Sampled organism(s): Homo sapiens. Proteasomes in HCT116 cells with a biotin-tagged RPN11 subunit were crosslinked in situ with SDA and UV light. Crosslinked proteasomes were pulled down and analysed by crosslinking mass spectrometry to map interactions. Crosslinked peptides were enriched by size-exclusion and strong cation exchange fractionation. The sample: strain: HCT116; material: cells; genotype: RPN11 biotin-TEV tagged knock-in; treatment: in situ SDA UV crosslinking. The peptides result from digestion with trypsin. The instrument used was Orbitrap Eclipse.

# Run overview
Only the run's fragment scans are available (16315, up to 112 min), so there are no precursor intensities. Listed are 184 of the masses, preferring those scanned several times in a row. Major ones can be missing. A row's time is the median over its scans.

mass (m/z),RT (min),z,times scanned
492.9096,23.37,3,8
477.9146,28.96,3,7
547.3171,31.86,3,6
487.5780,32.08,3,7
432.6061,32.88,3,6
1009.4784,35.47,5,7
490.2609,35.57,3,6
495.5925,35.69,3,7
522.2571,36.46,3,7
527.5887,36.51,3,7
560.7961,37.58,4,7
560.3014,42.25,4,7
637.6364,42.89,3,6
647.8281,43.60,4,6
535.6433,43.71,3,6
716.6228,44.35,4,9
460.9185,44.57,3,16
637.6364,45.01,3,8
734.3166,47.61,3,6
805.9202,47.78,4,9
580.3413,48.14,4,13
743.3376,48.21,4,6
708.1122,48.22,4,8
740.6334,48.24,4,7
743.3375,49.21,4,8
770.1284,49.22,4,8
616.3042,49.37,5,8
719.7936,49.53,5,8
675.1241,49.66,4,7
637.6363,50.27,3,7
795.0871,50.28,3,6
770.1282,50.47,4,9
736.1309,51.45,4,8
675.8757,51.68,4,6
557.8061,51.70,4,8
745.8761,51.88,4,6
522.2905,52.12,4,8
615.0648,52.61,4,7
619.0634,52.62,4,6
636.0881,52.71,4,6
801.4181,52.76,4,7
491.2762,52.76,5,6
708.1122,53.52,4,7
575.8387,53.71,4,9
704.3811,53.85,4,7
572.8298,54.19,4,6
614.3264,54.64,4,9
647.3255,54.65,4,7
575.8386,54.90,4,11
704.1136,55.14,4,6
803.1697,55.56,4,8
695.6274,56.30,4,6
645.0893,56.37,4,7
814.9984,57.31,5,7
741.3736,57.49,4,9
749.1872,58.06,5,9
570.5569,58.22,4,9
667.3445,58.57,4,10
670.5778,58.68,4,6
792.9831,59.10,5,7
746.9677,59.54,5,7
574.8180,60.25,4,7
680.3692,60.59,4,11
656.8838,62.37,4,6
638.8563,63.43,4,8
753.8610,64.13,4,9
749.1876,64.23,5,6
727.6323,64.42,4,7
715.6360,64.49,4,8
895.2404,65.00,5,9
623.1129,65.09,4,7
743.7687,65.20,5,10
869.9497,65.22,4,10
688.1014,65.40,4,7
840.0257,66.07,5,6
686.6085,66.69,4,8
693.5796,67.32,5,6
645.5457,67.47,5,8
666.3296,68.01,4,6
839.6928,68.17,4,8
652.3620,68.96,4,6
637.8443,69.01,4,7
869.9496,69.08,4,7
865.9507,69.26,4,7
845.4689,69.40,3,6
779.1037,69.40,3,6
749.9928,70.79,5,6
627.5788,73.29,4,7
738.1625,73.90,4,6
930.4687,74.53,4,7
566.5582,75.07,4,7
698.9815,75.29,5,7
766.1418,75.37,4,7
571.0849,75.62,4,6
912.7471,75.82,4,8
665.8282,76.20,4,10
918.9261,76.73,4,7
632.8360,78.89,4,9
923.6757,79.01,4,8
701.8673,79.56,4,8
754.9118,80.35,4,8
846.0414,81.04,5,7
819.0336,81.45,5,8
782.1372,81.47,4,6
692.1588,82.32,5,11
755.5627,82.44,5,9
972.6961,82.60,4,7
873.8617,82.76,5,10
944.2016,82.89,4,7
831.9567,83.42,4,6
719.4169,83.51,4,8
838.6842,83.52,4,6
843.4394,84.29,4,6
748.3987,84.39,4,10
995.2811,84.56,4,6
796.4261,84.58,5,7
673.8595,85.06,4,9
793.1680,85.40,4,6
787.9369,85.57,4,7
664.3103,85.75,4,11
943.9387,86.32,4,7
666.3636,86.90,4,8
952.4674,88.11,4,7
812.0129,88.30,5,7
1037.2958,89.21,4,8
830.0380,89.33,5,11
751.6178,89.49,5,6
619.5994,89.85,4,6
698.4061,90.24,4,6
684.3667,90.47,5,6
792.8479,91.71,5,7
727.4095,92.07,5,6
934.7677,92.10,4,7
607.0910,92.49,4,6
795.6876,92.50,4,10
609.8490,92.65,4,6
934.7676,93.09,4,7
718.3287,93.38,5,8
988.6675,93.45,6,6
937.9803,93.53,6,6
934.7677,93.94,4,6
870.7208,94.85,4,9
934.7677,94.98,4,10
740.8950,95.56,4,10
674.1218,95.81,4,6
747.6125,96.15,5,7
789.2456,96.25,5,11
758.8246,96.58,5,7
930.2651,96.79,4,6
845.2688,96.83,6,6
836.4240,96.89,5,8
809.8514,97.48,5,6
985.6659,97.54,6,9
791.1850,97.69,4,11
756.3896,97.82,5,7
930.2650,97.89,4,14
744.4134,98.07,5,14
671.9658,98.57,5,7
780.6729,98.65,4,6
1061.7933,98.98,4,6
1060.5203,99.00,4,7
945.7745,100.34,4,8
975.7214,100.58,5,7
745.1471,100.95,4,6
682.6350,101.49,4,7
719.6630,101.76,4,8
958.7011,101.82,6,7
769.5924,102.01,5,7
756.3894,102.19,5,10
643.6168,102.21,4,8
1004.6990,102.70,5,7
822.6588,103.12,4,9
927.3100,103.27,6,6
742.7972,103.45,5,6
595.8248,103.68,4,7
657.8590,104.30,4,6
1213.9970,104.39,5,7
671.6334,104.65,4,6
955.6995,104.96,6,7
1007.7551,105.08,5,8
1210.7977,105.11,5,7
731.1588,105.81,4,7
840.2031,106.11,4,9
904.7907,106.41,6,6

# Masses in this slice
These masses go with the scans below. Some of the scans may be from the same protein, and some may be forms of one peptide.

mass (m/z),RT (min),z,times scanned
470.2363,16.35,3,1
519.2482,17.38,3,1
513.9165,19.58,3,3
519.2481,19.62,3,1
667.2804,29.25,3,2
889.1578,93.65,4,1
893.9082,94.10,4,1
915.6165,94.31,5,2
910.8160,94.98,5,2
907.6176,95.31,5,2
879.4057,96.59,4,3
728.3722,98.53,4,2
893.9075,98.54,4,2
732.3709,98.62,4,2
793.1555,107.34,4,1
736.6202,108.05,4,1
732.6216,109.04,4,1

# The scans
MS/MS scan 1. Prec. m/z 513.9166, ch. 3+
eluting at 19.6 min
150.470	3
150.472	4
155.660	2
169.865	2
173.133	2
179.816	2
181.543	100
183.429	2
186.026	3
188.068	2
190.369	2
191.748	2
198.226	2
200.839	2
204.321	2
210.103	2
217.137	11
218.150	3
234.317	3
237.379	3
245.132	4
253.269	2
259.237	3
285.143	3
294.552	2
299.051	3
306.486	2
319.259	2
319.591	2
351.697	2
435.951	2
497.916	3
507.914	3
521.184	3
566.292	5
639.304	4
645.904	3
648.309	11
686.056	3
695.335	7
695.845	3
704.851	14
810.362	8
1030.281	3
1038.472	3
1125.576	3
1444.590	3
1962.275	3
Possible sequences: {"MLEKDIDENAYAK": 0.99}
Fragment assignments:
m/z 217.137: a2
m/z 218.150: y2
m/z 245.132: b2
m/z 507.914: precursor-H2O³⁺
m/z 566.292: y5
m/z 639.304: y11-H2O²⁺
m/z 648.309: y11²⁺
m/z 695.335: y6
m/z 695.845: y12-H2O²⁺
m/z 704.851: y12²⁺
m/z 810.362: y7
m/z 1038.472: y9

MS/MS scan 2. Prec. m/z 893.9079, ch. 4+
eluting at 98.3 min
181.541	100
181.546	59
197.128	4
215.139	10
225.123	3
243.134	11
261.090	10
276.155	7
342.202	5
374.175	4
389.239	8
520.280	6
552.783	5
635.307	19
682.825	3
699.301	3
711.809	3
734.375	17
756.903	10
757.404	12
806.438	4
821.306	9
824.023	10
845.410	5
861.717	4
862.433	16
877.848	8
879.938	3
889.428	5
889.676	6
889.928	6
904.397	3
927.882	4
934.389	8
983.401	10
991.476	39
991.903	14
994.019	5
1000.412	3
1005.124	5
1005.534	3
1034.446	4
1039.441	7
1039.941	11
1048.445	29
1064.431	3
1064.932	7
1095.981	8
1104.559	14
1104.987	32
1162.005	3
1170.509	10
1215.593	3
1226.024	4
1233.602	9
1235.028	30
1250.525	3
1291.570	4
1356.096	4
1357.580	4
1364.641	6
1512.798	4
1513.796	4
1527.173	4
Possible sequences: {"EIVPYNMAHN(+0.98)AEHEAC(+57.02)DLLMEIEQVDMLEK": 0.40, "EIVPYN(+0.98)MAHNAEHEAC(+57.02)DLLMEIEQVDMLEK": 0.35}
Too few site-determining ions to place the modification firmly.
Fragment assignments (top candidate):
m/z 197.128: int. VP
m/z 215.139: a2
m/z 225.123: b2-H2O
m/z 243.134: b2
m/z 261.090: int. ME
m/z 276.155: y2
m/z 342.202: b3
m/z 374.175: int. LME
m/z 389.239: y3
m/z 520.280: y4
m/z 552.783: y9²⁺
m/z 635.307: y5
m/z 682.825: y11²⁺
m/z 699.301: b18³⁺
m/z 734.375: y6
m/z 845.410: y7-NH3
m/z 862.433: y7
m/z 904.397: b23³⁺
m/z 934.389: b16²⁺
m/z 991.476: y8
m/z 991.903: b17²⁺
m/z 1039.441: b18-H2O²⁺
m/z 1039.941: b18-NH3²⁺
m/z 1048.445: b18²⁺
m/z 1095.981: b19-H2O²⁺
m/z 1104.559: y9
m/z 1104.987: b19²⁺
m/z 1162.005: b20-NH3²⁺
m/z 1215.593: y10-H2O
m/z 1226.024: b21-H2O²⁺
m/z 1233.602: y10
m/z 1235.028: b21²⁺
m/z 1291.570: b22²⁺
m/z 1356.096: b23²⁺
m/z 1364.641: y11
m/z 1527.173: b26²⁺

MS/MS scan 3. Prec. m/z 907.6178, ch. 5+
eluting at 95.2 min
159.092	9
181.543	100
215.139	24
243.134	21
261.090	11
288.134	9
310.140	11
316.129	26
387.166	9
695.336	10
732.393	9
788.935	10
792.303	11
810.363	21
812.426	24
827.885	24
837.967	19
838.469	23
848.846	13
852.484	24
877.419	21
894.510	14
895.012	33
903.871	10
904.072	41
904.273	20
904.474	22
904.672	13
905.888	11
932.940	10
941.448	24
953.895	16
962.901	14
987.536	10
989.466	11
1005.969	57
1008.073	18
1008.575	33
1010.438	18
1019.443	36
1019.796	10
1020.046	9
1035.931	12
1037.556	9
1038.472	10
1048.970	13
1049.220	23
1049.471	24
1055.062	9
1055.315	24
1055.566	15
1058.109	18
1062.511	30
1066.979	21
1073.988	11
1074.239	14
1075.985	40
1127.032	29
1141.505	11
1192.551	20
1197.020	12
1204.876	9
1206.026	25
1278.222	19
Compared with scan 1, the neutral mass is about 2994.32 Da heavier. The peaks in common include scan 1's y6, y7 and y9.
Possible sequences: {"EIVPYNMAHNAEHEACDLLMEIEQVDMLEKDIDENAYAK": 0.90}
Fragment assignments:
m/z 215.139: a2
m/z 243.134: b2
m/z 695.336: y6
m/z 810.363: y7
m/z 827.885: y14²⁺
m/z 877.419: y15²⁺
m/z 932.940: y16-NH3²⁺
m/z 941.448: y16²⁺
m/z 953.895: b17-H2O²⁺
m/z 962.901: b17²⁺
m/z 1005.969: y17²⁺
m/z 1010.438: b18-H2O²⁺
m/z 1019.443: b18²⁺
m/z 1038.472: y9
m/z 1062.511: y18²⁺
m/z 1066.979: b19-H2O²⁺
m/z 1075.985: b19²⁺
m/z 1127.032: y19²⁺
m/z 1141.505: b20²⁺
m/z 1192.551: y20²⁺
m/z 1197.020: b21-H2O²⁺
m/z 1206.026: b21²⁺

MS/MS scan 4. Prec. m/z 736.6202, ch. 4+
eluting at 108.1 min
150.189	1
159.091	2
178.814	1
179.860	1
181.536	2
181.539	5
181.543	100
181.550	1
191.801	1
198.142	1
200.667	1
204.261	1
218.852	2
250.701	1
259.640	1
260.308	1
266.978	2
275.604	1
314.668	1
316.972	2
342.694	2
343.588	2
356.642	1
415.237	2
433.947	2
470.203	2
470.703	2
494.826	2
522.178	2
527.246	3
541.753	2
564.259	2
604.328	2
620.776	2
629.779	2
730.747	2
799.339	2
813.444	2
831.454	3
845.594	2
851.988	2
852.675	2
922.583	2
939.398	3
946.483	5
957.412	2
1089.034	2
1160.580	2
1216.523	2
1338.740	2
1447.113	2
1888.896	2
Possible sequences: {"DHGM(+15.99)LSAAASLGMILLWDVDGGLTQIDK": 0.90}
Fragment assignments:
m/z 159.091: imm W
m/z 470.203: b10-H2O²⁺
m/z 470.703: b10-H2O²⁺+i
m/z 564.259: b12²⁺
m/z 604.328: y5
m/z 620.776: b13-H2O²⁺
m/z 629.779: b13²⁺
m/z 799.339: b8
m/z 813.444: y8-H2O
m/z 831.454: y8
m/z 939.398: b10-H2O
m/z 946.483: y9
m/z 957.412: b10
m/z 1160.580: y11

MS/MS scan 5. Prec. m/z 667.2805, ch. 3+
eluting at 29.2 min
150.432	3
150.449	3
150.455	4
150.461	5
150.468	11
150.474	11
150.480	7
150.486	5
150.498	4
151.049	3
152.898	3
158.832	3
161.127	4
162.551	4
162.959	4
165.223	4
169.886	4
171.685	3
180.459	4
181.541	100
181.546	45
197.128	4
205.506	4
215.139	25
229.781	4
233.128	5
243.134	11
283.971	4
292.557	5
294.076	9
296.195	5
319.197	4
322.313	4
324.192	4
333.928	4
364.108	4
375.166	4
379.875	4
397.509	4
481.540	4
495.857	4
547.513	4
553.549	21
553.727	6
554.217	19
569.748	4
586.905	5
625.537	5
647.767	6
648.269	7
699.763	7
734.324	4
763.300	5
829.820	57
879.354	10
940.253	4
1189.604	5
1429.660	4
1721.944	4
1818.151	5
Possible sequences: {"EIVPYNMAHNAEHEAC(+57.02)D": 0.80}
Fragment assignments:
m/z 215.139: a2
m/z 243.134: b2
m/z 294.076: y2
m/z 324.192: b3-H2O
m/z 375.166: int. PYN
m/z 553.549: y14³⁺
m/z 699.763: y12²⁺
m/z 829.820: y14²⁺
m/z 879.354: y15²⁺

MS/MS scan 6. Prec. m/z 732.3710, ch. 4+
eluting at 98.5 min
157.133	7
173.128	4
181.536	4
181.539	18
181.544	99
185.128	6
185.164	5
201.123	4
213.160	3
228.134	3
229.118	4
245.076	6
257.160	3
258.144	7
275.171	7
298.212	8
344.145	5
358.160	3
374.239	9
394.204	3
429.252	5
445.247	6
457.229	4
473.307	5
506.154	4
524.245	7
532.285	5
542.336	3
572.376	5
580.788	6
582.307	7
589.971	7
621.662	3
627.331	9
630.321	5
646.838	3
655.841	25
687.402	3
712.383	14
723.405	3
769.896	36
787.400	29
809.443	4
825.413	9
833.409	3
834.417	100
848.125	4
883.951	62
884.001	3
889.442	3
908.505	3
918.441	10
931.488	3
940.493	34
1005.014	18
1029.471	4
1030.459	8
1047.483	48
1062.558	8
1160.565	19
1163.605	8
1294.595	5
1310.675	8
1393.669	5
Possible sequences: {"LALM(+15.99)LNDMELVEDIFTSC(+57.02)KDVVVQK": 0.95}
Fragment assignments:
m/z 157.133: a2
m/z 185.128: b2
m/z 185.164: int. LV-CO
m/z 201.123: int. VE-CO
m/z 213.160: int. LV
m/z 228.134: int. LN
m/z 229.118: int. VE
m/z 245.076: int. ED
m/z 257.160: y2-H2O
m/z 258.144: y2-NH3
m/z 275.171: y2
m/z 298.212: b3
m/z 344.145: int. VED
m/z 358.160: int. EDI
m/z 374.239: y3
m/z 445.247: b4
m/z 457.229: int. LVED
m/z 473.307: y4
m/z 572.376: y5
m/z 582.307: y10²⁺
m/z 627.331: y16³⁺
m/z 646.838: y11-H2O²⁺
m/z 655.841: y11²⁺
m/z 687.402: y6
m/z 712.383: y12²⁺
m/z 723.405: b7-CH4SO
m/z 769.896: y13²⁺
m/z 787.400: b7
m/z 825.413: y14-H2O²⁺
m/z 834.417: y14²⁺
m/z 883.951: y15²⁺
m/z 918.441: b8
m/z 931.488: y16-H2O²⁺
m/z 940.493: y16²⁺
m/z 1005.014: y17²⁺
m/z 1029.471: b9-H2O
m/z 1030.459: b9-NH3
m/z 1047.483: b9
m/z 1062.558: y9
m/z 1160.565: b10
m/z 1163.605: y10
m/z 1310.675: y11

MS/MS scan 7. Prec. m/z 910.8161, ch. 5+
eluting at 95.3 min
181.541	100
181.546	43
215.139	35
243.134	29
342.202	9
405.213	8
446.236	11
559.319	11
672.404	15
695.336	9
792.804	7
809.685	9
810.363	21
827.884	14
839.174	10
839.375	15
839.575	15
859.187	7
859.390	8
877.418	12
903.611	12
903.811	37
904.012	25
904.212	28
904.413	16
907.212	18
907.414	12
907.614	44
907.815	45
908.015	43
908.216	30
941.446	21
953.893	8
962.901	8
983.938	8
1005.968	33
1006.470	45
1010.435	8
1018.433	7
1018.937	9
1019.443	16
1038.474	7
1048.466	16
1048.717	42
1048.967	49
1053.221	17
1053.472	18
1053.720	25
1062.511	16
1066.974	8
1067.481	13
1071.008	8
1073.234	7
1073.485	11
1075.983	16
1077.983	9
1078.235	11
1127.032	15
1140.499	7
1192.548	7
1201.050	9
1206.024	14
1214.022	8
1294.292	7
Relative to scan 3, the neutral mass is about 15.99 Da heavier. Shared peaks include scan 3's y7, y9, y14²⁺, y15²⁺, y16²⁺, y17²⁺, y18²⁺ and y19²⁺. Moved by the same mass, divided by the ion's charge: scan 3's b21²⁺ to 1214.022.
Possible sequences: {"EIVPYNMAHNAEHEACDLLM(+15.99)EIEQVDMLEKDIDENAYAK": 0.90}
Fragment assignments:
m/z 215.139: a2
m/z 243.134: b2
m/z 342.202: b3
m/z 695.336: y6
m/z 809.685: b21³⁺
m/z 810.363: y7
m/z 827.884: y14²⁺
m/z 877.418: y15²⁺
m/z 907.212: precursor-H2O⁵⁺
m/z 907.414: precursor-NH3⁵⁺
m/z 907.614: precursor-NH3⁵⁺+i
m/z 907.815: precursor-NH3⁵⁺+2i
m/z 908.015: precursor-NH3⁵⁺+3i
m/z 941.446: y16²⁺
m/z 953.893: b17-H2O²⁺
m/z 962.901: b17²⁺
m/z 1005.968: y17²⁺
m/z 1006.470: y17²⁺+i
m/z 1010.435: b18-H2O²⁺
m/z 1019.443: b18²⁺
m/z 1038.474: y9
m/z 1062.511: y18²⁺
m/z 1066.974: b19-H2O²⁺
m/z 1067.481: b19-NH3²⁺
m/z 1075.983: b19²⁺
m/z 1127.032: y19²⁺
m/z 1140.499: b20-H2O²⁺
m/z 1214.022: b21²⁺

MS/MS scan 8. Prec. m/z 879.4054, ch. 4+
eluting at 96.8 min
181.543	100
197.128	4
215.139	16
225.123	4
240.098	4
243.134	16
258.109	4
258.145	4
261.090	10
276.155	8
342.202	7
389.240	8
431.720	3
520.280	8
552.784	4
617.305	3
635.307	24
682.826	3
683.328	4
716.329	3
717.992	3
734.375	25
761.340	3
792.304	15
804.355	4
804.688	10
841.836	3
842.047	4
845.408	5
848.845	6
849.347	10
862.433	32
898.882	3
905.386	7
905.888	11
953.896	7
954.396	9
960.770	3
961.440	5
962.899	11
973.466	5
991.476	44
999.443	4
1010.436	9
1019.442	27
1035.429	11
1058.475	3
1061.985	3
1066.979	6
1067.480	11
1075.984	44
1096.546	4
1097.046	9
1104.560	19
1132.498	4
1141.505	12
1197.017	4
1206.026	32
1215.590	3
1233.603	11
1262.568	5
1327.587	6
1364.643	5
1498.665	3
Relative to scan 3, this peptide measures about 1019.46 Da lighter. Shared peaks include that scan's b2, b17²⁺, b18²⁺, b19²⁺, b20²⁺ and b21²⁺. Shifted by that mass, divided by the ion's charge: that scan's y16²⁺ to 431.720 (y7²⁺ here), y18²⁺ to 552.784 (y9²⁺ here), y19²⁺ to 617.305 (y10²⁺ here), y20²⁺ to 682.826 (y11²⁺ here).
Possible sequences: {"EIVPYNMAHNAEHEACDLLMEIEQVDMLEK": 0.99}
Fragment assignments:
m/z 197.128: int. VP
m/z 215.139: a2
m/z 225.123: b2-H2O
m/z 240.098: int. EQ-H2O
m/z 243.134: b2
m/z 258.109: int. EQ
m/z 258.145: y2-H2O
m/z 261.090: int. ME
m/z 276.155: y2
m/z 342.202: b3
m/z 389.240: y3
m/z 431.720: y7²⁺
m/z 520.280: y4
m/z 552.784: y9²⁺
m/z 617.305: y10²⁺
m/z 635.307: y5
m/z 682.826: y11²⁺
m/z 683.328: y11²⁺+i
m/z 734.375: y6
m/z 761.340: b20³⁺
m/z 804.355: b21³⁺
m/z 804.688: b21³⁺+i
m/z 842.047: b22³⁺
m/z 845.408: y7-NH3
m/z 862.433: y7
m/z 905.386: b16²⁺
m/z 905.888: b16²⁺+i
m/z 953.896: b17-H2O²⁺
m/z 954.396: b17-NH3²⁺
m/z 960.770: b25³⁺
m/z 962.899: b17²⁺
m/z 973.466: y8-H2O
m/z 991.476: y8
m/z 1010.436: b18-H2O²⁺
m/z 1019.442: b18²⁺
m/z 1058.475: y27³⁺
m/z 1066.979: b19-H2O²⁺
m/z 1067.480: b19-NH3²⁺
m/z 1075.984: b19²⁺
m/z 1104.560: y9
m/z 1132.498: b20-H2O²⁺
m/z 1141.505: b20²⁺
m/z 1197.017: b21-H2O²⁺
m/z 1206.026: b21²⁺
m/z 1215.590: y10-H2O
m/z 1233.603: y10
m/z 1262.568: b22²⁺
m/z 1364.643: y11

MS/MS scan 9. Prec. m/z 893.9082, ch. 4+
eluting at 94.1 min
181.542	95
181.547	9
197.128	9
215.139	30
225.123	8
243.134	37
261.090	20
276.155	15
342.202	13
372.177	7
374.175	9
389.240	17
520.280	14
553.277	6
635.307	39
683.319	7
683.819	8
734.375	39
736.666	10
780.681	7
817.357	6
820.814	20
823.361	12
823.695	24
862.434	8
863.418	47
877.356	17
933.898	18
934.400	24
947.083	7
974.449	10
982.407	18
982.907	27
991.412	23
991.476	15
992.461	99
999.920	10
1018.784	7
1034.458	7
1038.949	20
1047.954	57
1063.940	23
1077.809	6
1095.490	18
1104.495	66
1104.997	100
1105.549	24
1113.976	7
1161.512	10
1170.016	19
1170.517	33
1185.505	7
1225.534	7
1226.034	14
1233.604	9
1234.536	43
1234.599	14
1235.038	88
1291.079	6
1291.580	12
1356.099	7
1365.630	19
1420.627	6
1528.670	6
Compared with scan 8, this peptide measures about 58.01 Da heavier. Shared peaks include that scan's b2, b3, y2, y3, y4, y5 and y6. Shifted by that mass, divided by the ion's charge: scan 8's y27³⁺ to 1077.809.
Possible sequences: {"EIVPYNMAHNAEHEAC(+57.02)DLLMEIEQ(+0.98)VDMLEK": 0.98}
Fragment assignments:
m/z 197.128: int. VP
m/z 215.139: a2
m/z 225.123: b2-H2O
m/z 243.134: b2
m/z 261.090: int. ME
m/z 276.155: y2
m/z 342.202: b3
m/z 372.177: int. EIE
m/z 374.175: int. LME
m/z 389.240: y3
m/z 520.280: y4
m/z 553.277: y9²⁺
m/z 635.307: y5
m/z 683.319: y11²⁺
m/z 683.819: y11²⁺+i
m/z 734.375: y6
m/z 736.666: b19³⁺
m/z 823.361: b21³⁺
m/z 823.695: b21³⁺+i
m/z 863.418: y7
m/z 933.898: b16²⁺
m/z 934.400: b16²⁺+i
m/z 947.083: b24³⁺
m/z 974.449: y8-H2O
m/z 982.407: b17-H2O²⁺
m/z 982.907: b17-NH3²⁺
m/z 991.412: b17²⁺
m/z 992.461: y8
m/z 1038.949: b18-H2O²⁺
m/z 1047.954: b18²⁺
m/z 1077.809: y27³⁺
m/z 1095.490: b19-H2O²⁺
m/z 1104.495: b19²⁺
m/z 1104.997: b19²⁺+i
m/z 1105.549: y9
m/z 1161.512: b20-NH3²⁺
m/z 1170.016: b20²⁺
m/z 1170.517: b20²⁺+i
m/z 1225.534: b21-H2O²⁺
m/z 1226.034: b21-NH3²⁺
m/z 1234.536: b21²⁺
m/z 1234.599: y10
m/z 1235.038: b21²⁺+i
m/z 1291.079: b22²⁺
m/z 1291.580: b22²⁺+i
m/z 1365.630: y11
m/z 1420.627: y24-NH3²⁺

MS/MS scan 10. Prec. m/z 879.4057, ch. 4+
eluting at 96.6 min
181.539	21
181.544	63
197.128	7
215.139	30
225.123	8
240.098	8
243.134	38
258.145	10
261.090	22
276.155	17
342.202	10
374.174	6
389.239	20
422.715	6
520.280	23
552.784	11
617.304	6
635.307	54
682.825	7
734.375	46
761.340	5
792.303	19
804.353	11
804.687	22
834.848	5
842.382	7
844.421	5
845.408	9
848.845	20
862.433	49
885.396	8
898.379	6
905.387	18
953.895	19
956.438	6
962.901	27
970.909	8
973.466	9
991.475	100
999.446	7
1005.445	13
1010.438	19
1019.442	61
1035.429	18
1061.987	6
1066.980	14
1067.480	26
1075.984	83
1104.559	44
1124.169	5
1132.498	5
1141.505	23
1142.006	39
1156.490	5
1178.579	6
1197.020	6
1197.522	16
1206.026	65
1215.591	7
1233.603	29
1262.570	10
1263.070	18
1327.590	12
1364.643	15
Same precursor as scan 8 and at about the same time. The peaks in common include scan 8's y7, y8, y9, y9²⁺, y10, y10²⁺, y11 and y11²⁺.
Possible sequences: {"EIVPYNMAHNAEHEACDLLMEIEQVDMLEK": 0.99}
Fragment assignments:
m/z 197.128: int. VP
m/z 215.139: a2
m/z 225.123: b2-H2O
m/z 243.134: b2
m/z 258.145: y2-H2O
m/z 261.090: int. ME
m/z 276.155: y2
m/z 342.202: b3
m/z 374.174: int. LME
m/z 389.239: y3
m/z 422.715: y7-H2O²⁺
m/z 520.280: y4
m/z 552.784: y9²⁺
m/z 617.304: y10²⁺
m/z 635.307: y5
m/z 682.825: y11²⁺
m/z 734.375: y6
m/z 761.340: b20³⁺
m/z 804.353: b21³⁺
m/z 804.687: b21³⁺+i
m/z 844.421: y7-H2O
m/z 845.408: y7-NH3
m/z 862.433: y7
m/z 905.387: b16²⁺
m/z 953.895: b17-H2O²⁺
m/z 962.901: b17²⁺
m/z 973.466: y8-H2O
m/z 991.475: y8
m/z 1010.438: b18-H2O²⁺
m/z 1019.442: b18²⁺
m/z 1066.980: b19-H2O²⁺
m/z 1067.480: b19-NH3²⁺
m/z 1075.984: b19²⁺
m/z 1104.559: y9
m/z 1132.498: b20-H2O²⁺
m/z 1141.505: b20²⁺
m/z 1142.006: b20²⁺+i
m/z 1197.020: b21-H2O²⁺
m/z 1197.522: b21-NH3²⁺
m/z 1206.026: b21²⁺
m/z 1215.591: y10-H2O
m/z 1233.603: y10
m/z 1262.570: b22²⁺
m/z 1263.070: b22²⁺+i
m/z 1364.643: y11

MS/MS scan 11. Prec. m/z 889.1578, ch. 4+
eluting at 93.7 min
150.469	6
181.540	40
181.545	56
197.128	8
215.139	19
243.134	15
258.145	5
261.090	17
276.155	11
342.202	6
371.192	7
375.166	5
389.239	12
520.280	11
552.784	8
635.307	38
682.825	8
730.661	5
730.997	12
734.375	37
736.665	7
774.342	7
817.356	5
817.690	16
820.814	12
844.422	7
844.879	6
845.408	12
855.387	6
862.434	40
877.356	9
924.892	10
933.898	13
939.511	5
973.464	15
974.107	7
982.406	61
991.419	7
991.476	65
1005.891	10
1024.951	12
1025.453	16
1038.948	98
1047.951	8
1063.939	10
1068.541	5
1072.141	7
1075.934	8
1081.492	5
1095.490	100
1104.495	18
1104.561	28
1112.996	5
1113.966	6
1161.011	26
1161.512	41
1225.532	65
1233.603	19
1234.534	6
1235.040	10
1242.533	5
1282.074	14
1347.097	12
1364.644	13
Possible sequences: not identified

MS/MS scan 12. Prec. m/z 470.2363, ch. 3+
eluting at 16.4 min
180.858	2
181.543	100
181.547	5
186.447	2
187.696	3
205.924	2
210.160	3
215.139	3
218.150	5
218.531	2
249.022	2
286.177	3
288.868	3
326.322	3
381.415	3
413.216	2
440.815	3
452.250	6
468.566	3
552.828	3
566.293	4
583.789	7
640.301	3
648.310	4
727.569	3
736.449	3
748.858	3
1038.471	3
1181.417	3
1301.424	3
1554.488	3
Against scan 1, the neutral mass is about 131.04 Da lighter. The peaks in common include that scan's y2, y5, y9 and y11²⁺.
Possible sequences: {"LEKDIDENAYAK": 0.99}
Fragment assignments:
m/z 215.139: a2
m/z 218.150: y2
m/z 452.250: y4
m/z 566.293: y5
m/z 583.789: y10²⁺
m/z 648.310: y11²⁺
m/z 1038.471: y9

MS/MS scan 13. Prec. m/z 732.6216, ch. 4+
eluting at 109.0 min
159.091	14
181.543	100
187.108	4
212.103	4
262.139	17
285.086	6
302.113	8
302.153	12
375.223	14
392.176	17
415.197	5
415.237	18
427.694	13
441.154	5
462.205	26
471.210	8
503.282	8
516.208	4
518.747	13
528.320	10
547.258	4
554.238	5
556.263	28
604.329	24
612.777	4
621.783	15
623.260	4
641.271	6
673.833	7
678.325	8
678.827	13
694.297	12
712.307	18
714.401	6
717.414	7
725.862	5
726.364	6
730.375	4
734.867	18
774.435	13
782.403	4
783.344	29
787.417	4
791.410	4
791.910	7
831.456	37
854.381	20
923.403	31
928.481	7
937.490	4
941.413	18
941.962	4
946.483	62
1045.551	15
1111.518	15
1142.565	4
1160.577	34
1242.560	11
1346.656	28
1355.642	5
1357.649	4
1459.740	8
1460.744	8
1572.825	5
Against scan 4, this peptide measures about 15.99 Da lighter. Shared peaks include that scan's y5, y8, y9 and y11. Moved by the same mass, divided by the ion's charge: scan 4's b8 to 783.344, b10 to 941.413, b12²⁺ to 556.263, b13²⁺ to 621.783.
Possible sequences: {"DHGMLSAAASLGMILLWDVDGGLTQIDK": 0.98}
Fragment assignments:
m/z 159.091: imm W
m/z 262.139: y2
m/z 302.113: int. WD
m/z 302.153: int. GML
m/z 375.223: y3
m/z 392.176: b8²⁺
m/z 415.197: int. LWD
m/z 415.237: int. LGMI
m/z 427.694: b9²⁺
m/z 441.154: b4
m/z 462.205: b10-H2O²⁺
m/z 471.210: b10²⁺
m/z 503.282: y4
m/z 516.208: int. WDVD
m/z 518.747: b11-H2O²⁺
m/z 547.258: b12-H2O²⁺
m/z 554.238: b5
m/z 556.263: b12²⁺
m/z 604.329: y5
m/z 612.777: b13-H2O²⁺
m/z 621.783: b13²⁺
m/z 623.260: b6-H2O
m/z 641.271: b6
m/z 673.833: y12²⁺
m/z 678.325: b14²⁺
m/z 678.827: b14²⁺+i
m/z 694.297: b7-H2O
m/z 712.307: b7
m/z 717.414: y6
m/z 725.862: b15-H2O²⁺
m/z 726.364: b15-H2O²⁺+i
m/z 730.375: y13²⁺
m/z 734.867: b15²⁺
m/z 774.435: y7
m/z 782.403: b16-H2O²⁺
m/z 783.344: b8
m/z 791.410: b16²⁺
m/z 791.910: b16²⁺+i
m/z 831.456: y8
m/z 854.381: b9
m/z 923.403: b10-H2O
m/z 937.490: y17²⁺
m/z 941.413: b10
m/z 941.962: b18²⁺
m/z 946.483: y9
m/z 1045.551: y10
m/z 1111.518: b12
m/z 1142.565: y11-H2O
m/z 1160.577: y11
m/z 1242.560: b13
m/z 1346.656: y12
m/z 1355.642: b14
m/z 1459.740: y13
m/z 1460.744: y13+i
m/z 1572.825: y14

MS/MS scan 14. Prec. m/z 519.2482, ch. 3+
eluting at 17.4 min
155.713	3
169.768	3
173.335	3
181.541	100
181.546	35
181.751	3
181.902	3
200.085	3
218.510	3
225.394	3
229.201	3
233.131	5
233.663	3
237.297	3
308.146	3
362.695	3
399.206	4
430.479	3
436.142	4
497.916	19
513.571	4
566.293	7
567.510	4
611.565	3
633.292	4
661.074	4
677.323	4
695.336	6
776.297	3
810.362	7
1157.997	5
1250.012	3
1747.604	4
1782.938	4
Compared with scan 1, the neutral mass is about 15.99 Da heavier. The peaks in common include that scan's y5, y6 and y7.
Possible sequences: {"M(+15.99)LEKDIDENAYAK": 0.90}
Fragment assignments:
m/z 233.131: a2
m/z 308.146: b5-H2O²⁺
m/z 497.916: precursor-CH4SO³⁺
m/z 513.571: precursor-NH3³⁺
m/z 566.293: y5
m/z 633.292: b5
m/z 677.323: y6-H2O
m/z 695.336: y6
m/z 810.362: y7

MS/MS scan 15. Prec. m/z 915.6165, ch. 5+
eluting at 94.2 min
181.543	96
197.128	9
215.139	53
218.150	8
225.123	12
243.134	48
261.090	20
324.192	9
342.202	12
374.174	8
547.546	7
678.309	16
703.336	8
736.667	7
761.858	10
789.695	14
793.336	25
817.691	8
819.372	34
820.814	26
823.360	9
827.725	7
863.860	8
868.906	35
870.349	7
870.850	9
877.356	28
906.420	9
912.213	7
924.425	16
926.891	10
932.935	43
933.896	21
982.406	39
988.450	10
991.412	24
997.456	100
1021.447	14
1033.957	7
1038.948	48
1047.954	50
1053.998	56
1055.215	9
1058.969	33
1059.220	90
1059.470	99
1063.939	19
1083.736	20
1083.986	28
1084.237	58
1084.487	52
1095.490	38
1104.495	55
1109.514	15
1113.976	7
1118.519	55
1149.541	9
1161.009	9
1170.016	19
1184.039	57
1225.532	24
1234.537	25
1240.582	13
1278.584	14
Relative to scan 9, the neutral mass is about 1001.44 Da heavier. Recurring here: that scan's b16²⁺, b17²⁺, b18²⁺, b19²⁺, b19³⁺, b20²⁺, b21²⁺ and b21³⁺. Shifted by that mass, divided by the ion's charge: that scan's y9²⁺ to 1053.998 (y18²⁺ here), y11²⁺ to 1184.039 (y20²⁺ here).
Possible sequences: {"EIVPYNMAHNAEHEAC(+57.02)DLLMEIEQVDMLEKDIDEN(-17.03)AYAK": 0.70}
Fragment assignments:
m/z 197.128: int. VP
m/z 215.139: a2
m/z 218.150: y2
m/z 225.123: b2-H2O
m/z 243.134: b2
m/z 261.090: int. ME
m/z 324.192: b3-H2O
m/z 342.202: b3
m/z 374.174: int. LME
m/z 678.309: y6
m/z 736.667: b19³⁺
m/z 761.858: y13²⁺
m/z 789.695: y20³⁺
m/z 793.336: y7
m/z 819.372: y14²⁺
m/z 823.360: b21³⁺
m/z 868.906: y15²⁺
m/z 906.420: y8
m/z 912.213: precursor-NH3⁵⁺
m/z 924.425: y16-NH3²⁺
m/z 932.935: y16²⁺
m/z 933.896: b16²⁺
m/z 982.406: b17-H2O²⁺
m/z 988.450: y17-H2O²⁺
m/z 991.412: b17²⁺
m/z 997.456: y17²⁺
m/z 1021.447: y9
m/z 1038.948: b18-H2O²⁺
m/z 1047.954: b18²⁺
m/z 1053.998: y18²⁺
m/z 1095.490: b19-H2O²⁺
m/z 1104.495: b19²⁺
m/z 1109.514: y19-H2O²⁺
m/z 1118.519: y19²⁺
m/z 1149.541: y10
m/z 1161.009: b20-H2O²⁺
m/z 1170.016: b20²⁺
m/z 1184.039: y20²⁺
m/z 1225.532: b21-H2O²⁺
m/z 1234.537: b21²⁺
m/z 1240.582: b11
m/z 1278.584: y11

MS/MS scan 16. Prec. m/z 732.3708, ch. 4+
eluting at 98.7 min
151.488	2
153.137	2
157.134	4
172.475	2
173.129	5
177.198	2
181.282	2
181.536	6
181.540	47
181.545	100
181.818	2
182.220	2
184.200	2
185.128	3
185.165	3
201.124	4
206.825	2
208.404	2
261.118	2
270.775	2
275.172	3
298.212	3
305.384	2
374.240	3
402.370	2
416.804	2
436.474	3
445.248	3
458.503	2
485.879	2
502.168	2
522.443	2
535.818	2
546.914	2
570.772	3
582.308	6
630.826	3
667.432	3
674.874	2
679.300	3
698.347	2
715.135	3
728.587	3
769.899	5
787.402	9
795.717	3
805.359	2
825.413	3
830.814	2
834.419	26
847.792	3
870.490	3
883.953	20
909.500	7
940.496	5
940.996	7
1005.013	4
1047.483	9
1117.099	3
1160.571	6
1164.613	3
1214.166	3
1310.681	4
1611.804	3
The same precursor as scan 6 and at about the same time. The peaks in common include scan 6's y3, y10²⁺, y11, y13²⁺, y14²⁺, y15²⁺, y16²⁺ and y17²⁺.
Possible sequences: {"LALM(+15.99)LNDMELVEDIFTSC(+57.02)KDVVVQK": 0.98}
Fragment assignments:
m/z 157.134: a2
m/z 185.128: b2
m/z 275.172: y2
m/z 298.212: b3
m/z 374.240: y3
m/z 445.248: b4
m/z 582.308: y10²⁺
m/z 769.899: y13²⁺
m/z 787.402: b7
m/z 825.413: y14-H2O²⁺
m/z 834.419: y14²⁺
m/z 883.953: y15²⁺
m/z 940.496: y16²⁺
m/z 940.996: y16²⁺+i
m/z 1005.013: y17²⁺
m/z 1047.483: b9
m/z 1160.571: b10
m/z 1310.681: y11

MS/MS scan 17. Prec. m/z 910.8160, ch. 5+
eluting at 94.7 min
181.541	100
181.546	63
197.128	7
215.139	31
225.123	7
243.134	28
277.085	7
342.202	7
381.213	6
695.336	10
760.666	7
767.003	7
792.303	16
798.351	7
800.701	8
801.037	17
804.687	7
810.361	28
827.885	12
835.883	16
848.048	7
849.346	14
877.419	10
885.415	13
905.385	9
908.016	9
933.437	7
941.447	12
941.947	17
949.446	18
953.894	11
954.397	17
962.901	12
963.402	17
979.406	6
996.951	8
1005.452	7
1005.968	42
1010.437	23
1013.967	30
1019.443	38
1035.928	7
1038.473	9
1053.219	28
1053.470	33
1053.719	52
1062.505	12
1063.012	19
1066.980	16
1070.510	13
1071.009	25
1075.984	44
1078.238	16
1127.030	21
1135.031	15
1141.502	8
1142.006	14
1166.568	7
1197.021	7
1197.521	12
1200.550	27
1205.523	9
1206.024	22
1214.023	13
The same precursor as scan 7. A modification may sit on another residue here, which would move the fragments between the two sites. Recurring here: scan 7's b2, b3, b17²⁺, b18²⁺, b19²⁺, y6, y7 and y9.
Possible sequences: {"EIVPYNMAHNAEHEACDLLMEIEQVDM(+15.99)LEKDIDENAYAK": 0.90}
Fragment assignments:
m/z 197.128: int. VP
m/z 215.139: a2
m/z 225.123: b2-H2O
m/z 243.134: b2
m/z 342.202: b3
m/z 381.213: y3
m/z 695.336: y6
m/z 800.701: y20³⁺
m/z 801.037: y20³⁺+i
m/z 810.361: y7
m/z 835.883: y14²⁺
m/z 885.415: y15²⁺
m/z 905.385: b16²⁺
m/z 949.446: y16²⁺
m/z 953.894: b17-H2O²⁺
m/z 954.397: b17-H2O²⁺+i
m/z 962.901: b17²⁺
m/z 963.402: b17²⁺+i
m/z 1005.452: y17-NH3²⁺
m/z 1010.437: b18-H2O²⁺
m/z 1013.967: y17²⁺
m/z 1019.443: b18²⁺
m/z 1038.473: y9
m/z 1066.980: b19-H2O²⁺
m/z 1070.510: y18²⁺
m/z 1071.009: y18²⁺+i
m/z 1075.984: b19²⁺
m/z 1135.031: y19²⁺
m/z 1141.502: b20²⁺
m/z 1142.006: b20²⁺+i
m/z 1166.568: y10
m/z 1197.021: b21-H2O²⁺
m/z 1197.521: b21-NH3²⁺
m/z 1200.550: y20²⁺
m/z 1206.024: b21²⁺

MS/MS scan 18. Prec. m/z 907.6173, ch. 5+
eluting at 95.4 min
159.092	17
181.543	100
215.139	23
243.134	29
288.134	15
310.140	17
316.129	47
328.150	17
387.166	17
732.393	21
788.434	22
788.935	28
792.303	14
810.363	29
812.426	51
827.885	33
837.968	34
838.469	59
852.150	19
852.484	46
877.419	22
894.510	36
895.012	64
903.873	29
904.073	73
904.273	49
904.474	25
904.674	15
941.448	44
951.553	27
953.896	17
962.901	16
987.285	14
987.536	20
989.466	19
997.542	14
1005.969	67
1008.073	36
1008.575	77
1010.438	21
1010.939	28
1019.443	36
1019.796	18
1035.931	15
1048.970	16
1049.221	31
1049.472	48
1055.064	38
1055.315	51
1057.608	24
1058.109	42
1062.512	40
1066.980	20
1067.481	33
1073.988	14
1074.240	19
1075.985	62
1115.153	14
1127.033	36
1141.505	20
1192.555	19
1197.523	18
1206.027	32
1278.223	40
Same precursor as scan 3 and at about the same time. Recurring here: that scan's y7, y14²⁺, y15²⁺, y16²⁺, y17²⁺, y18²⁺, y19²⁺ and y20²⁺.
Possible sequences: {"EIVPYNMAHNAEHEACDLLMEIEQVDMLEKDIDENAYAK": 0.90}
Fragment assignments:
m/z 215.139: a2
m/z 243.134: b2
m/z 810.363: y7
m/z 827.885: y14²⁺
m/z 877.419: y15²⁺
m/z 941.448: y16²⁺
m/z 953.896: b17-H2O²⁺
m/z 962.901: b17²⁺
m/z 1005.969: y17²⁺
m/z 1010.438: b18-H2O²⁺
m/z 1010.939: b18-NH3²⁺
m/z 1019.443: b18²⁺
m/z 1062.512: y18²⁺
m/z 1066.980: b19-H2O²⁺
m/z 1067.481: b19-NH3²⁺
m/z 1075.985: b19²⁺
m/z 1127.033: y19²⁺
m/z 1141.505: b20²⁺
m/z 1192.555: y20²⁺
m/z 1197.523: b21-NH3²⁺
m/z 1206.027: b21²⁺

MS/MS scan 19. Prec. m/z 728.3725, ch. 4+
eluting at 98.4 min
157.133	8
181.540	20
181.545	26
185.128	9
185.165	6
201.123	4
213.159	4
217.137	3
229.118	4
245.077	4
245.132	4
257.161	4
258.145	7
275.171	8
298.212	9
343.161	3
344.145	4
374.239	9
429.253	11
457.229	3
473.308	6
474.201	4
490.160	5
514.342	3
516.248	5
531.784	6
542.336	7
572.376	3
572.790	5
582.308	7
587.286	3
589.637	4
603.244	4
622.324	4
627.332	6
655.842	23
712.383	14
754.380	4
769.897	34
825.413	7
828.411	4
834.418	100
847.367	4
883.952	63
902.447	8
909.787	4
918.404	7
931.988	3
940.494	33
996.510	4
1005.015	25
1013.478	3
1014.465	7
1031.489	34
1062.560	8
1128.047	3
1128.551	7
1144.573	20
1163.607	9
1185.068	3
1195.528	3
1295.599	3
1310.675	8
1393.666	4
Against scan 16, this peptide measures about 15.99 Da lighter. The peaks in common include scan 16's y3, y10²⁺, y11, y13²⁺, y14²⁺, y15²⁺, y16²⁺ and y17²⁺. Moved by the same mass: that scan's b4 to 429.253, b9 to 1031.489, b10 to 1144.573.
Possible sequences: {"LALMLNDMELVEDIFTSC(+57.02)KDVVVQK": 0.99}
Fragment assignments:
m/z 157.133: a2
m/z 185.128: b2
m/z 185.165: int. LV-CO
m/z 201.123: int. VE-CO
m/z 213.159: int. LV
m/z 217.137: int. LM-CO
m/z 229.118: int. VE
m/z 245.077: int. ED
m/z 245.132: int. LM
m/z 257.161: y2-H2O
m/z 258.145: y2-NH3
m/z 275.171: y2
m/z 298.212: b3
m/z 343.161: int. LND
m/z 344.145: int. VED
m/z 374.239: y3
m/z 429.253: b4
m/z 457.229: int. LVED
m/z 473.308: y4
m/z 474.201: int. MLND
m/z 490.160: int. NDME
m/z 514.342: a5
m/z 531.784: y9²⁺
m/z 542.336: b5
m/z 572.376: y5
m/z 582.308: y10²⁺
m/z 589.637: y15³⁺
m/z 627.332: y16³⁺
m/z 655.842: y11²⁺
m/z 712.383: y12²⁺
m/z 754.380: b7-NH3
m/z 769.897: y13²⁺
m/z 825.413: y14-H2O²⁺
m/z 834.418: y14²⁺
m/z 883.952: y15²⁺
m/z 902.447: b8
m/z 931.988: y16-NH3²⁺
m/z 940.494: y16²⁺
m/z 996.510: y17-NH3²⁺
m/z 1005.015: y17²⁺
m/z 1013.478: b9-H2O
m/z 1014.465: b9-NH3
m/z 1031.489: b9
m/z 1062.560: y9
m/z 1128.047: y19²⁺
m/z 1128.551: y19²⁺+i
m/z 1144.573: b10
m/z 1163.607: y10
m/z 1185.068: y20²⁺
m/z 1310.675: y11

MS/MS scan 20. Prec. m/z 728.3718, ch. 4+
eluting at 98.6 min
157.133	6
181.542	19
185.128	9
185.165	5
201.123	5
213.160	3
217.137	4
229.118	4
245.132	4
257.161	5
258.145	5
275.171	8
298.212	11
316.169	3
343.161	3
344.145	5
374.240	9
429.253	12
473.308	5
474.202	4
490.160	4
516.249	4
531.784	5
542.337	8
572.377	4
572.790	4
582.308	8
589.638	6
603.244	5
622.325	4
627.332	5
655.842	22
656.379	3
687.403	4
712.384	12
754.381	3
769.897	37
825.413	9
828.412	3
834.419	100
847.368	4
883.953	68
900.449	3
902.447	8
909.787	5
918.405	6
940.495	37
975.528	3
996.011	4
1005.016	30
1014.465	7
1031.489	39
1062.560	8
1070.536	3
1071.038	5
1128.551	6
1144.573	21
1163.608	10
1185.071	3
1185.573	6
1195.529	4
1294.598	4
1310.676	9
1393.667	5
The same precursor as scan 19 and at about the same time. Recurring here: that scan's y13²⁺, y14²⁺, y15²⁺, y15³⁺, y16²⁺, y16³⁺, y17²⁺ and y20²⁺.
Possible sequences: {"LALMLNDMELVEDIFTSC(+57.02)KDVVVQK": 0.99}
Fragment assignments:
m/z 157.133: a2
m/z 185.128: b2
m/z 185.165: int. LV-CO
m/z 201.123: int. VE-CO
m/z 213.160: int. LV
m/z 217.137: int. LM-CO
m/z 229.118: int. VE
m/z 245.132: int. LM
m/z 257.161: y2-H2O
m/z 258.145: y2-NH3
m/z 275.171: y2
m/z 298.212: b3
m/z 316.169: int. ALM
m/z 343.161: int. LND
m/z 344.145: int. VED
m/z 374.240: y3
m/z 429.253: b4
m/z 473.308: y4
m/z 474.202: int. MLND
m/z 490.160: int. NDME
m/z 531.784: y9²⁺
m/z 542.337: b5
m/z 572.377: y5
m/z 582.308: y10²⁺
m/z 589.638: y15³⁺
m/z 627.332: y16³⁺
m/z 655.842: y11²⁺
m/z 656.379: b6
m/z 687.403: y6
m/z 712.384: y12²⁺
m/z 754.381: b7-NH3
m/z 769.897: y13²⁺
m/z 825.413: y14-H2O²⁺
m/z 834.419: y14²⁺
m/z 883.953: y15²⁺
m/z 902.447: b8
m/z 940.495: y16²⁺
m/z 975.528: y8
m/z 996.011: y17-H2O²⁺
m/z 1005.016: y17²⁺
m/z 1014.465: b9-NH3
m/z 1031.489: b9
m/z 1062.560: y9
m/z 1070.536: y18²⁺
m/z 1071.038: y18²⁺+i
m/z 1144.573: b10
m/z 1163.608: y10
m/z 1185.071: y20²⁺
m/z 1185.573: y20²⁺+i
m/z 1310.676: y11

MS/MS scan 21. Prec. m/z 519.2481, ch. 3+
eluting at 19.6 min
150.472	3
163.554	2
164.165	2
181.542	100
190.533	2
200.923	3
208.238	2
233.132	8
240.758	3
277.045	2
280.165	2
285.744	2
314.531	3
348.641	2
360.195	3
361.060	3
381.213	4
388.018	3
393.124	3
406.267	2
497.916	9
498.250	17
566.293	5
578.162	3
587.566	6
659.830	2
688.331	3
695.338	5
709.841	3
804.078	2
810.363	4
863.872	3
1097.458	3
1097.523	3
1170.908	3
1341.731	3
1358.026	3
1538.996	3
The same precursor as scan 14, but 2 min later. Shared peaks include that scan's y5, y6 and y7.
Possible sequences: {"M(+15.99)LEKDIDENAYAK": 0.85}
Fragment assignments:
m/z 233.132: a2
m/z 381.213: y3
m/z 497.916: precursor-CH4SO³⁺
m/z 566.293: y5
m/z 695.338: y6
m/z 810.363: y7

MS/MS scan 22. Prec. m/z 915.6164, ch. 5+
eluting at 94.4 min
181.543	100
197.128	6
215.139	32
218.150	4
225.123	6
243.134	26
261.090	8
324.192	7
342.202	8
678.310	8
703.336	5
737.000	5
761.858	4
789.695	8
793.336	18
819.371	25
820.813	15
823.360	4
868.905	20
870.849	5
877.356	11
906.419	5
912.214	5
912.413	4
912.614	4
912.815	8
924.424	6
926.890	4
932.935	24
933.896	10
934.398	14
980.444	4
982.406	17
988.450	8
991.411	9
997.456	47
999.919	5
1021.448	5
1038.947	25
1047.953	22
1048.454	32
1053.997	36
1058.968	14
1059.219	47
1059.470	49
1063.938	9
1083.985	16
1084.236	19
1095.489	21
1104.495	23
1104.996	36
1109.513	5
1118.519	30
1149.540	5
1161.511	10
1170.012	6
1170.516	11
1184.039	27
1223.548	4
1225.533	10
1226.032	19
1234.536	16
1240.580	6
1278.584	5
Against scan 9, this peptide measures about 1001.44 Da heavier. The peaks in common include that scan's b3, b16²⁺, b17²⁺, b18²⁺, b19²⁺, b20²⁺, b21²⁺ and b21³⁺. Shifted by that mass, divided by the ion's charge: scan 9's y9²⁺ to 1053.997 (y18²⁺ here), y11²⁺ to 1184.039 (y20²⁺ here).
Possible sequences: {"EIVPYNMAHNAEHEAC(+57.02)DLLMEIEQVDMLEKDIDEN(-17.03)AYAK": 0.70}
Fragment assignments:
m/z 197.128: int. VP
m/z 215.139: a2
m/z 218.150: y2
m/z 225.123: b2-H2O
m/z 243.134: b2
m/z 261.090: int. ME
m/z 324.192: b3-H2O
m/z 342.202: b3
m/z 678.310: y6
m/z 761.858: y13²⁺
m/z 789.695: y20³⁺
m/z 793.336: y7
m/z 819.371: y14²⁺
m/z 823.360: b21³⁺
m/z 868.905: y15²⁺
m/z 906.419: y8
m/z 912.214: precursor-NH3⁵⁺
m/z 912.413: precursor-NH3⁵⁺+i
m/z 912.614: precursor-NH3⁵⁺+2i
m/z 912.815: precursor-NH3⁵⁺+3i
m/z 924.424: y16-NH3²⁺
m/z 932.935: y16²⁺
m/z 933.896: b16²⁺
m/z 934.398: b16²⁺+i
m/z 980.444: y25³⁺
m/z 982.406: b17-H2O²⁺
m/z 988.450: y17-H2O²⁺
m/z 991.411: b17²⁺
m/z 997.456: y17²⁺
m/z 1021.448: y9
m/z 1038.947: b18-H2O²⁺
m/z 1047.953: b18²⁺
m/z 1048.454: b18²⁺+i
m/z 1053.997: y18²⁺
m/z 1095.489: b19-H2O²⁺
m/z 1104.495: b19²⁺
m/z 1104.996: b19²⁺+i
m/z 1109.513: y19-H2O²⁺
m/z 1118.519: y19²⁺
m/z 1149.540: y10
m/z 1161.511: b20-NH3²⁺
m/z 1170.012: b20²⁺
m/z 1170.516: b20²⁺+i
m/z 1184.039: y20²⁺
m/z 1223.548: b31³⁺
m/z 1225.533: b21-H2O²⁺
m/z 1226.032: b21-NH3²⁺
m/z 1234.536: b21²⁺
m/z 1240.580: b11
m/z 1278.584: y11

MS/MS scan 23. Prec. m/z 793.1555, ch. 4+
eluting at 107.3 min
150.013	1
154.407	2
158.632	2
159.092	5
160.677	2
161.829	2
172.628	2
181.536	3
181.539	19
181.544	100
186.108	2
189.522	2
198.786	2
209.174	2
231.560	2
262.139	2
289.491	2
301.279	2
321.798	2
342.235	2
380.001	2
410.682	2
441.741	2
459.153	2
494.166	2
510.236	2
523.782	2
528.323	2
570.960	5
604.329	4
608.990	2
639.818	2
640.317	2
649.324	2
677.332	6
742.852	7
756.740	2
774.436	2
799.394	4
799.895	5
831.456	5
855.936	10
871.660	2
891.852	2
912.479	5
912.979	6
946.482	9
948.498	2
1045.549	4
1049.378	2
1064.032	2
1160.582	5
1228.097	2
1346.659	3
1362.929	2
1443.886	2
Against scan 13, the neutral mass is about 242.14 Da heavier. Shared peaks include that scan's y2, y5, y7, y8, y9, y10, y11 and y12. Shifted by that mass, divided by the ion's charge: scan 13's b12²⁺ to 677.332 (b14²⁺ here), b13²⁺ to 742.852 (b15²⁺ here), b14²⁺ to 799.394 (b16²⁺ here), b15²⁺ to 855.936 (b17²⁺ here), b16²⁺ to 912.479 (b18²⁺ here).
Possible sequences: {"NKDHGMLSAAASLGMILLWDVDGGLTQIDK": 0.90}
Fragment assignments:
m/z 159.092: imm W
m/z 262.139: y2
m/z 570.960: b17³⁺
m/z 604.329: y5
m/z 639.818: b13-H2O²⁺
m/z 640.317: b13-H2O²⁺+i
m/z 677.332: b14²⁺
m/z 742.852: b15²⁺
m/z 774.436: y7
m/z 799.394: b16²⁺
m/z 799.895: b16²⁺+i
m/z 831.456: y8
m/z 855.936: b17²⁺
m/z 912.479: b18²⁺
m/z 912.979: b18²⁺+i
m/z 946.482: y9
m/z 1045.549: y10
m/z 1160.582: y11
m/z 1346.659: y12

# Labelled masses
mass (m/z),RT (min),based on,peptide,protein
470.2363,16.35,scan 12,LEKDIDENAYAK,PSMD2
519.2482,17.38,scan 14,M(+15.99)LEKDIDENAYAK,PSMD2
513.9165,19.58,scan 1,MLEKDIDENAYAK,PSMD2
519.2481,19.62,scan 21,M(+15.99)LEKDIDENAYAK,PSMD2
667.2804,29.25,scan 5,EIVPYNMAHNAEHEAC(+57.02)D (uncertain),"PSMD2, if the peptide is right"
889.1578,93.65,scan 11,not assigned,-
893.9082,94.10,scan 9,EIVPYNMAHNAEHEAC(+57.02)DLLMEIEQ(+0.98)VDMLEK,PSMD2
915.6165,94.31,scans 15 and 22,EIVPYNMAHNAEHEAC(+57.02)DLLMEIEQVDMLEKDIDEN(-17.03)AYAK (uncertain),"PSMD2, if the peptide is right"
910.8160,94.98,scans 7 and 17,EIVPYNMAHNAEHEACDLLM(+15.99)EIEQVDMLEKDIDENAYAK,PSMD2
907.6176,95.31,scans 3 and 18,EIVPYNMAHNAEHEACDLLMEIEQVDMLEKDIDENAYAK,PSMD2
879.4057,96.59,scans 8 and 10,EIVPYNMAHNAEHEACDLLMEIEQVDMLEK,PSMD2
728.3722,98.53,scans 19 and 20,LALMLNDMELVEDIFTSC(+57.02)KDVVVQK,PSMD2
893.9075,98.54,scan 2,EIVPYNMAHN(+0.98)AEHEAC(+57.02)DLLMEIEQVDMLEK (only a guess),"PSMD2, if the peptide is right"
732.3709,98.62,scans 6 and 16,LALM(+15.99)LNDMELVEDIFTSC(+57.02)KDVVVQK,PSMD2
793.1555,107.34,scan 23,NKDHGMLSAAASLGMILLWDVDGGLTQIDK,PSMD2
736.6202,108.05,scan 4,DHGM(+15.99)LSAAASLGMILLWDVDGGLTQIDK,PSMD2
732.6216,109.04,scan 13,DHGMLSAAASLGMILLWDVDGGLTQIDK,PSMD2

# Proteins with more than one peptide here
- Scans 1, 3, 4, 6, 7, 8, 9, 10, 12, 13, 14, 16, 17, 18, 19, 20, 21 and 23: 7 peptides of 26S proteasome non-ATPase regulatory subunit 2 (PSMD2, Q13200). These scans cover residues 190-228, 268-292 and 402-431 of its 908 residues. Scans 2, 5, 15 and 22 may belong here too.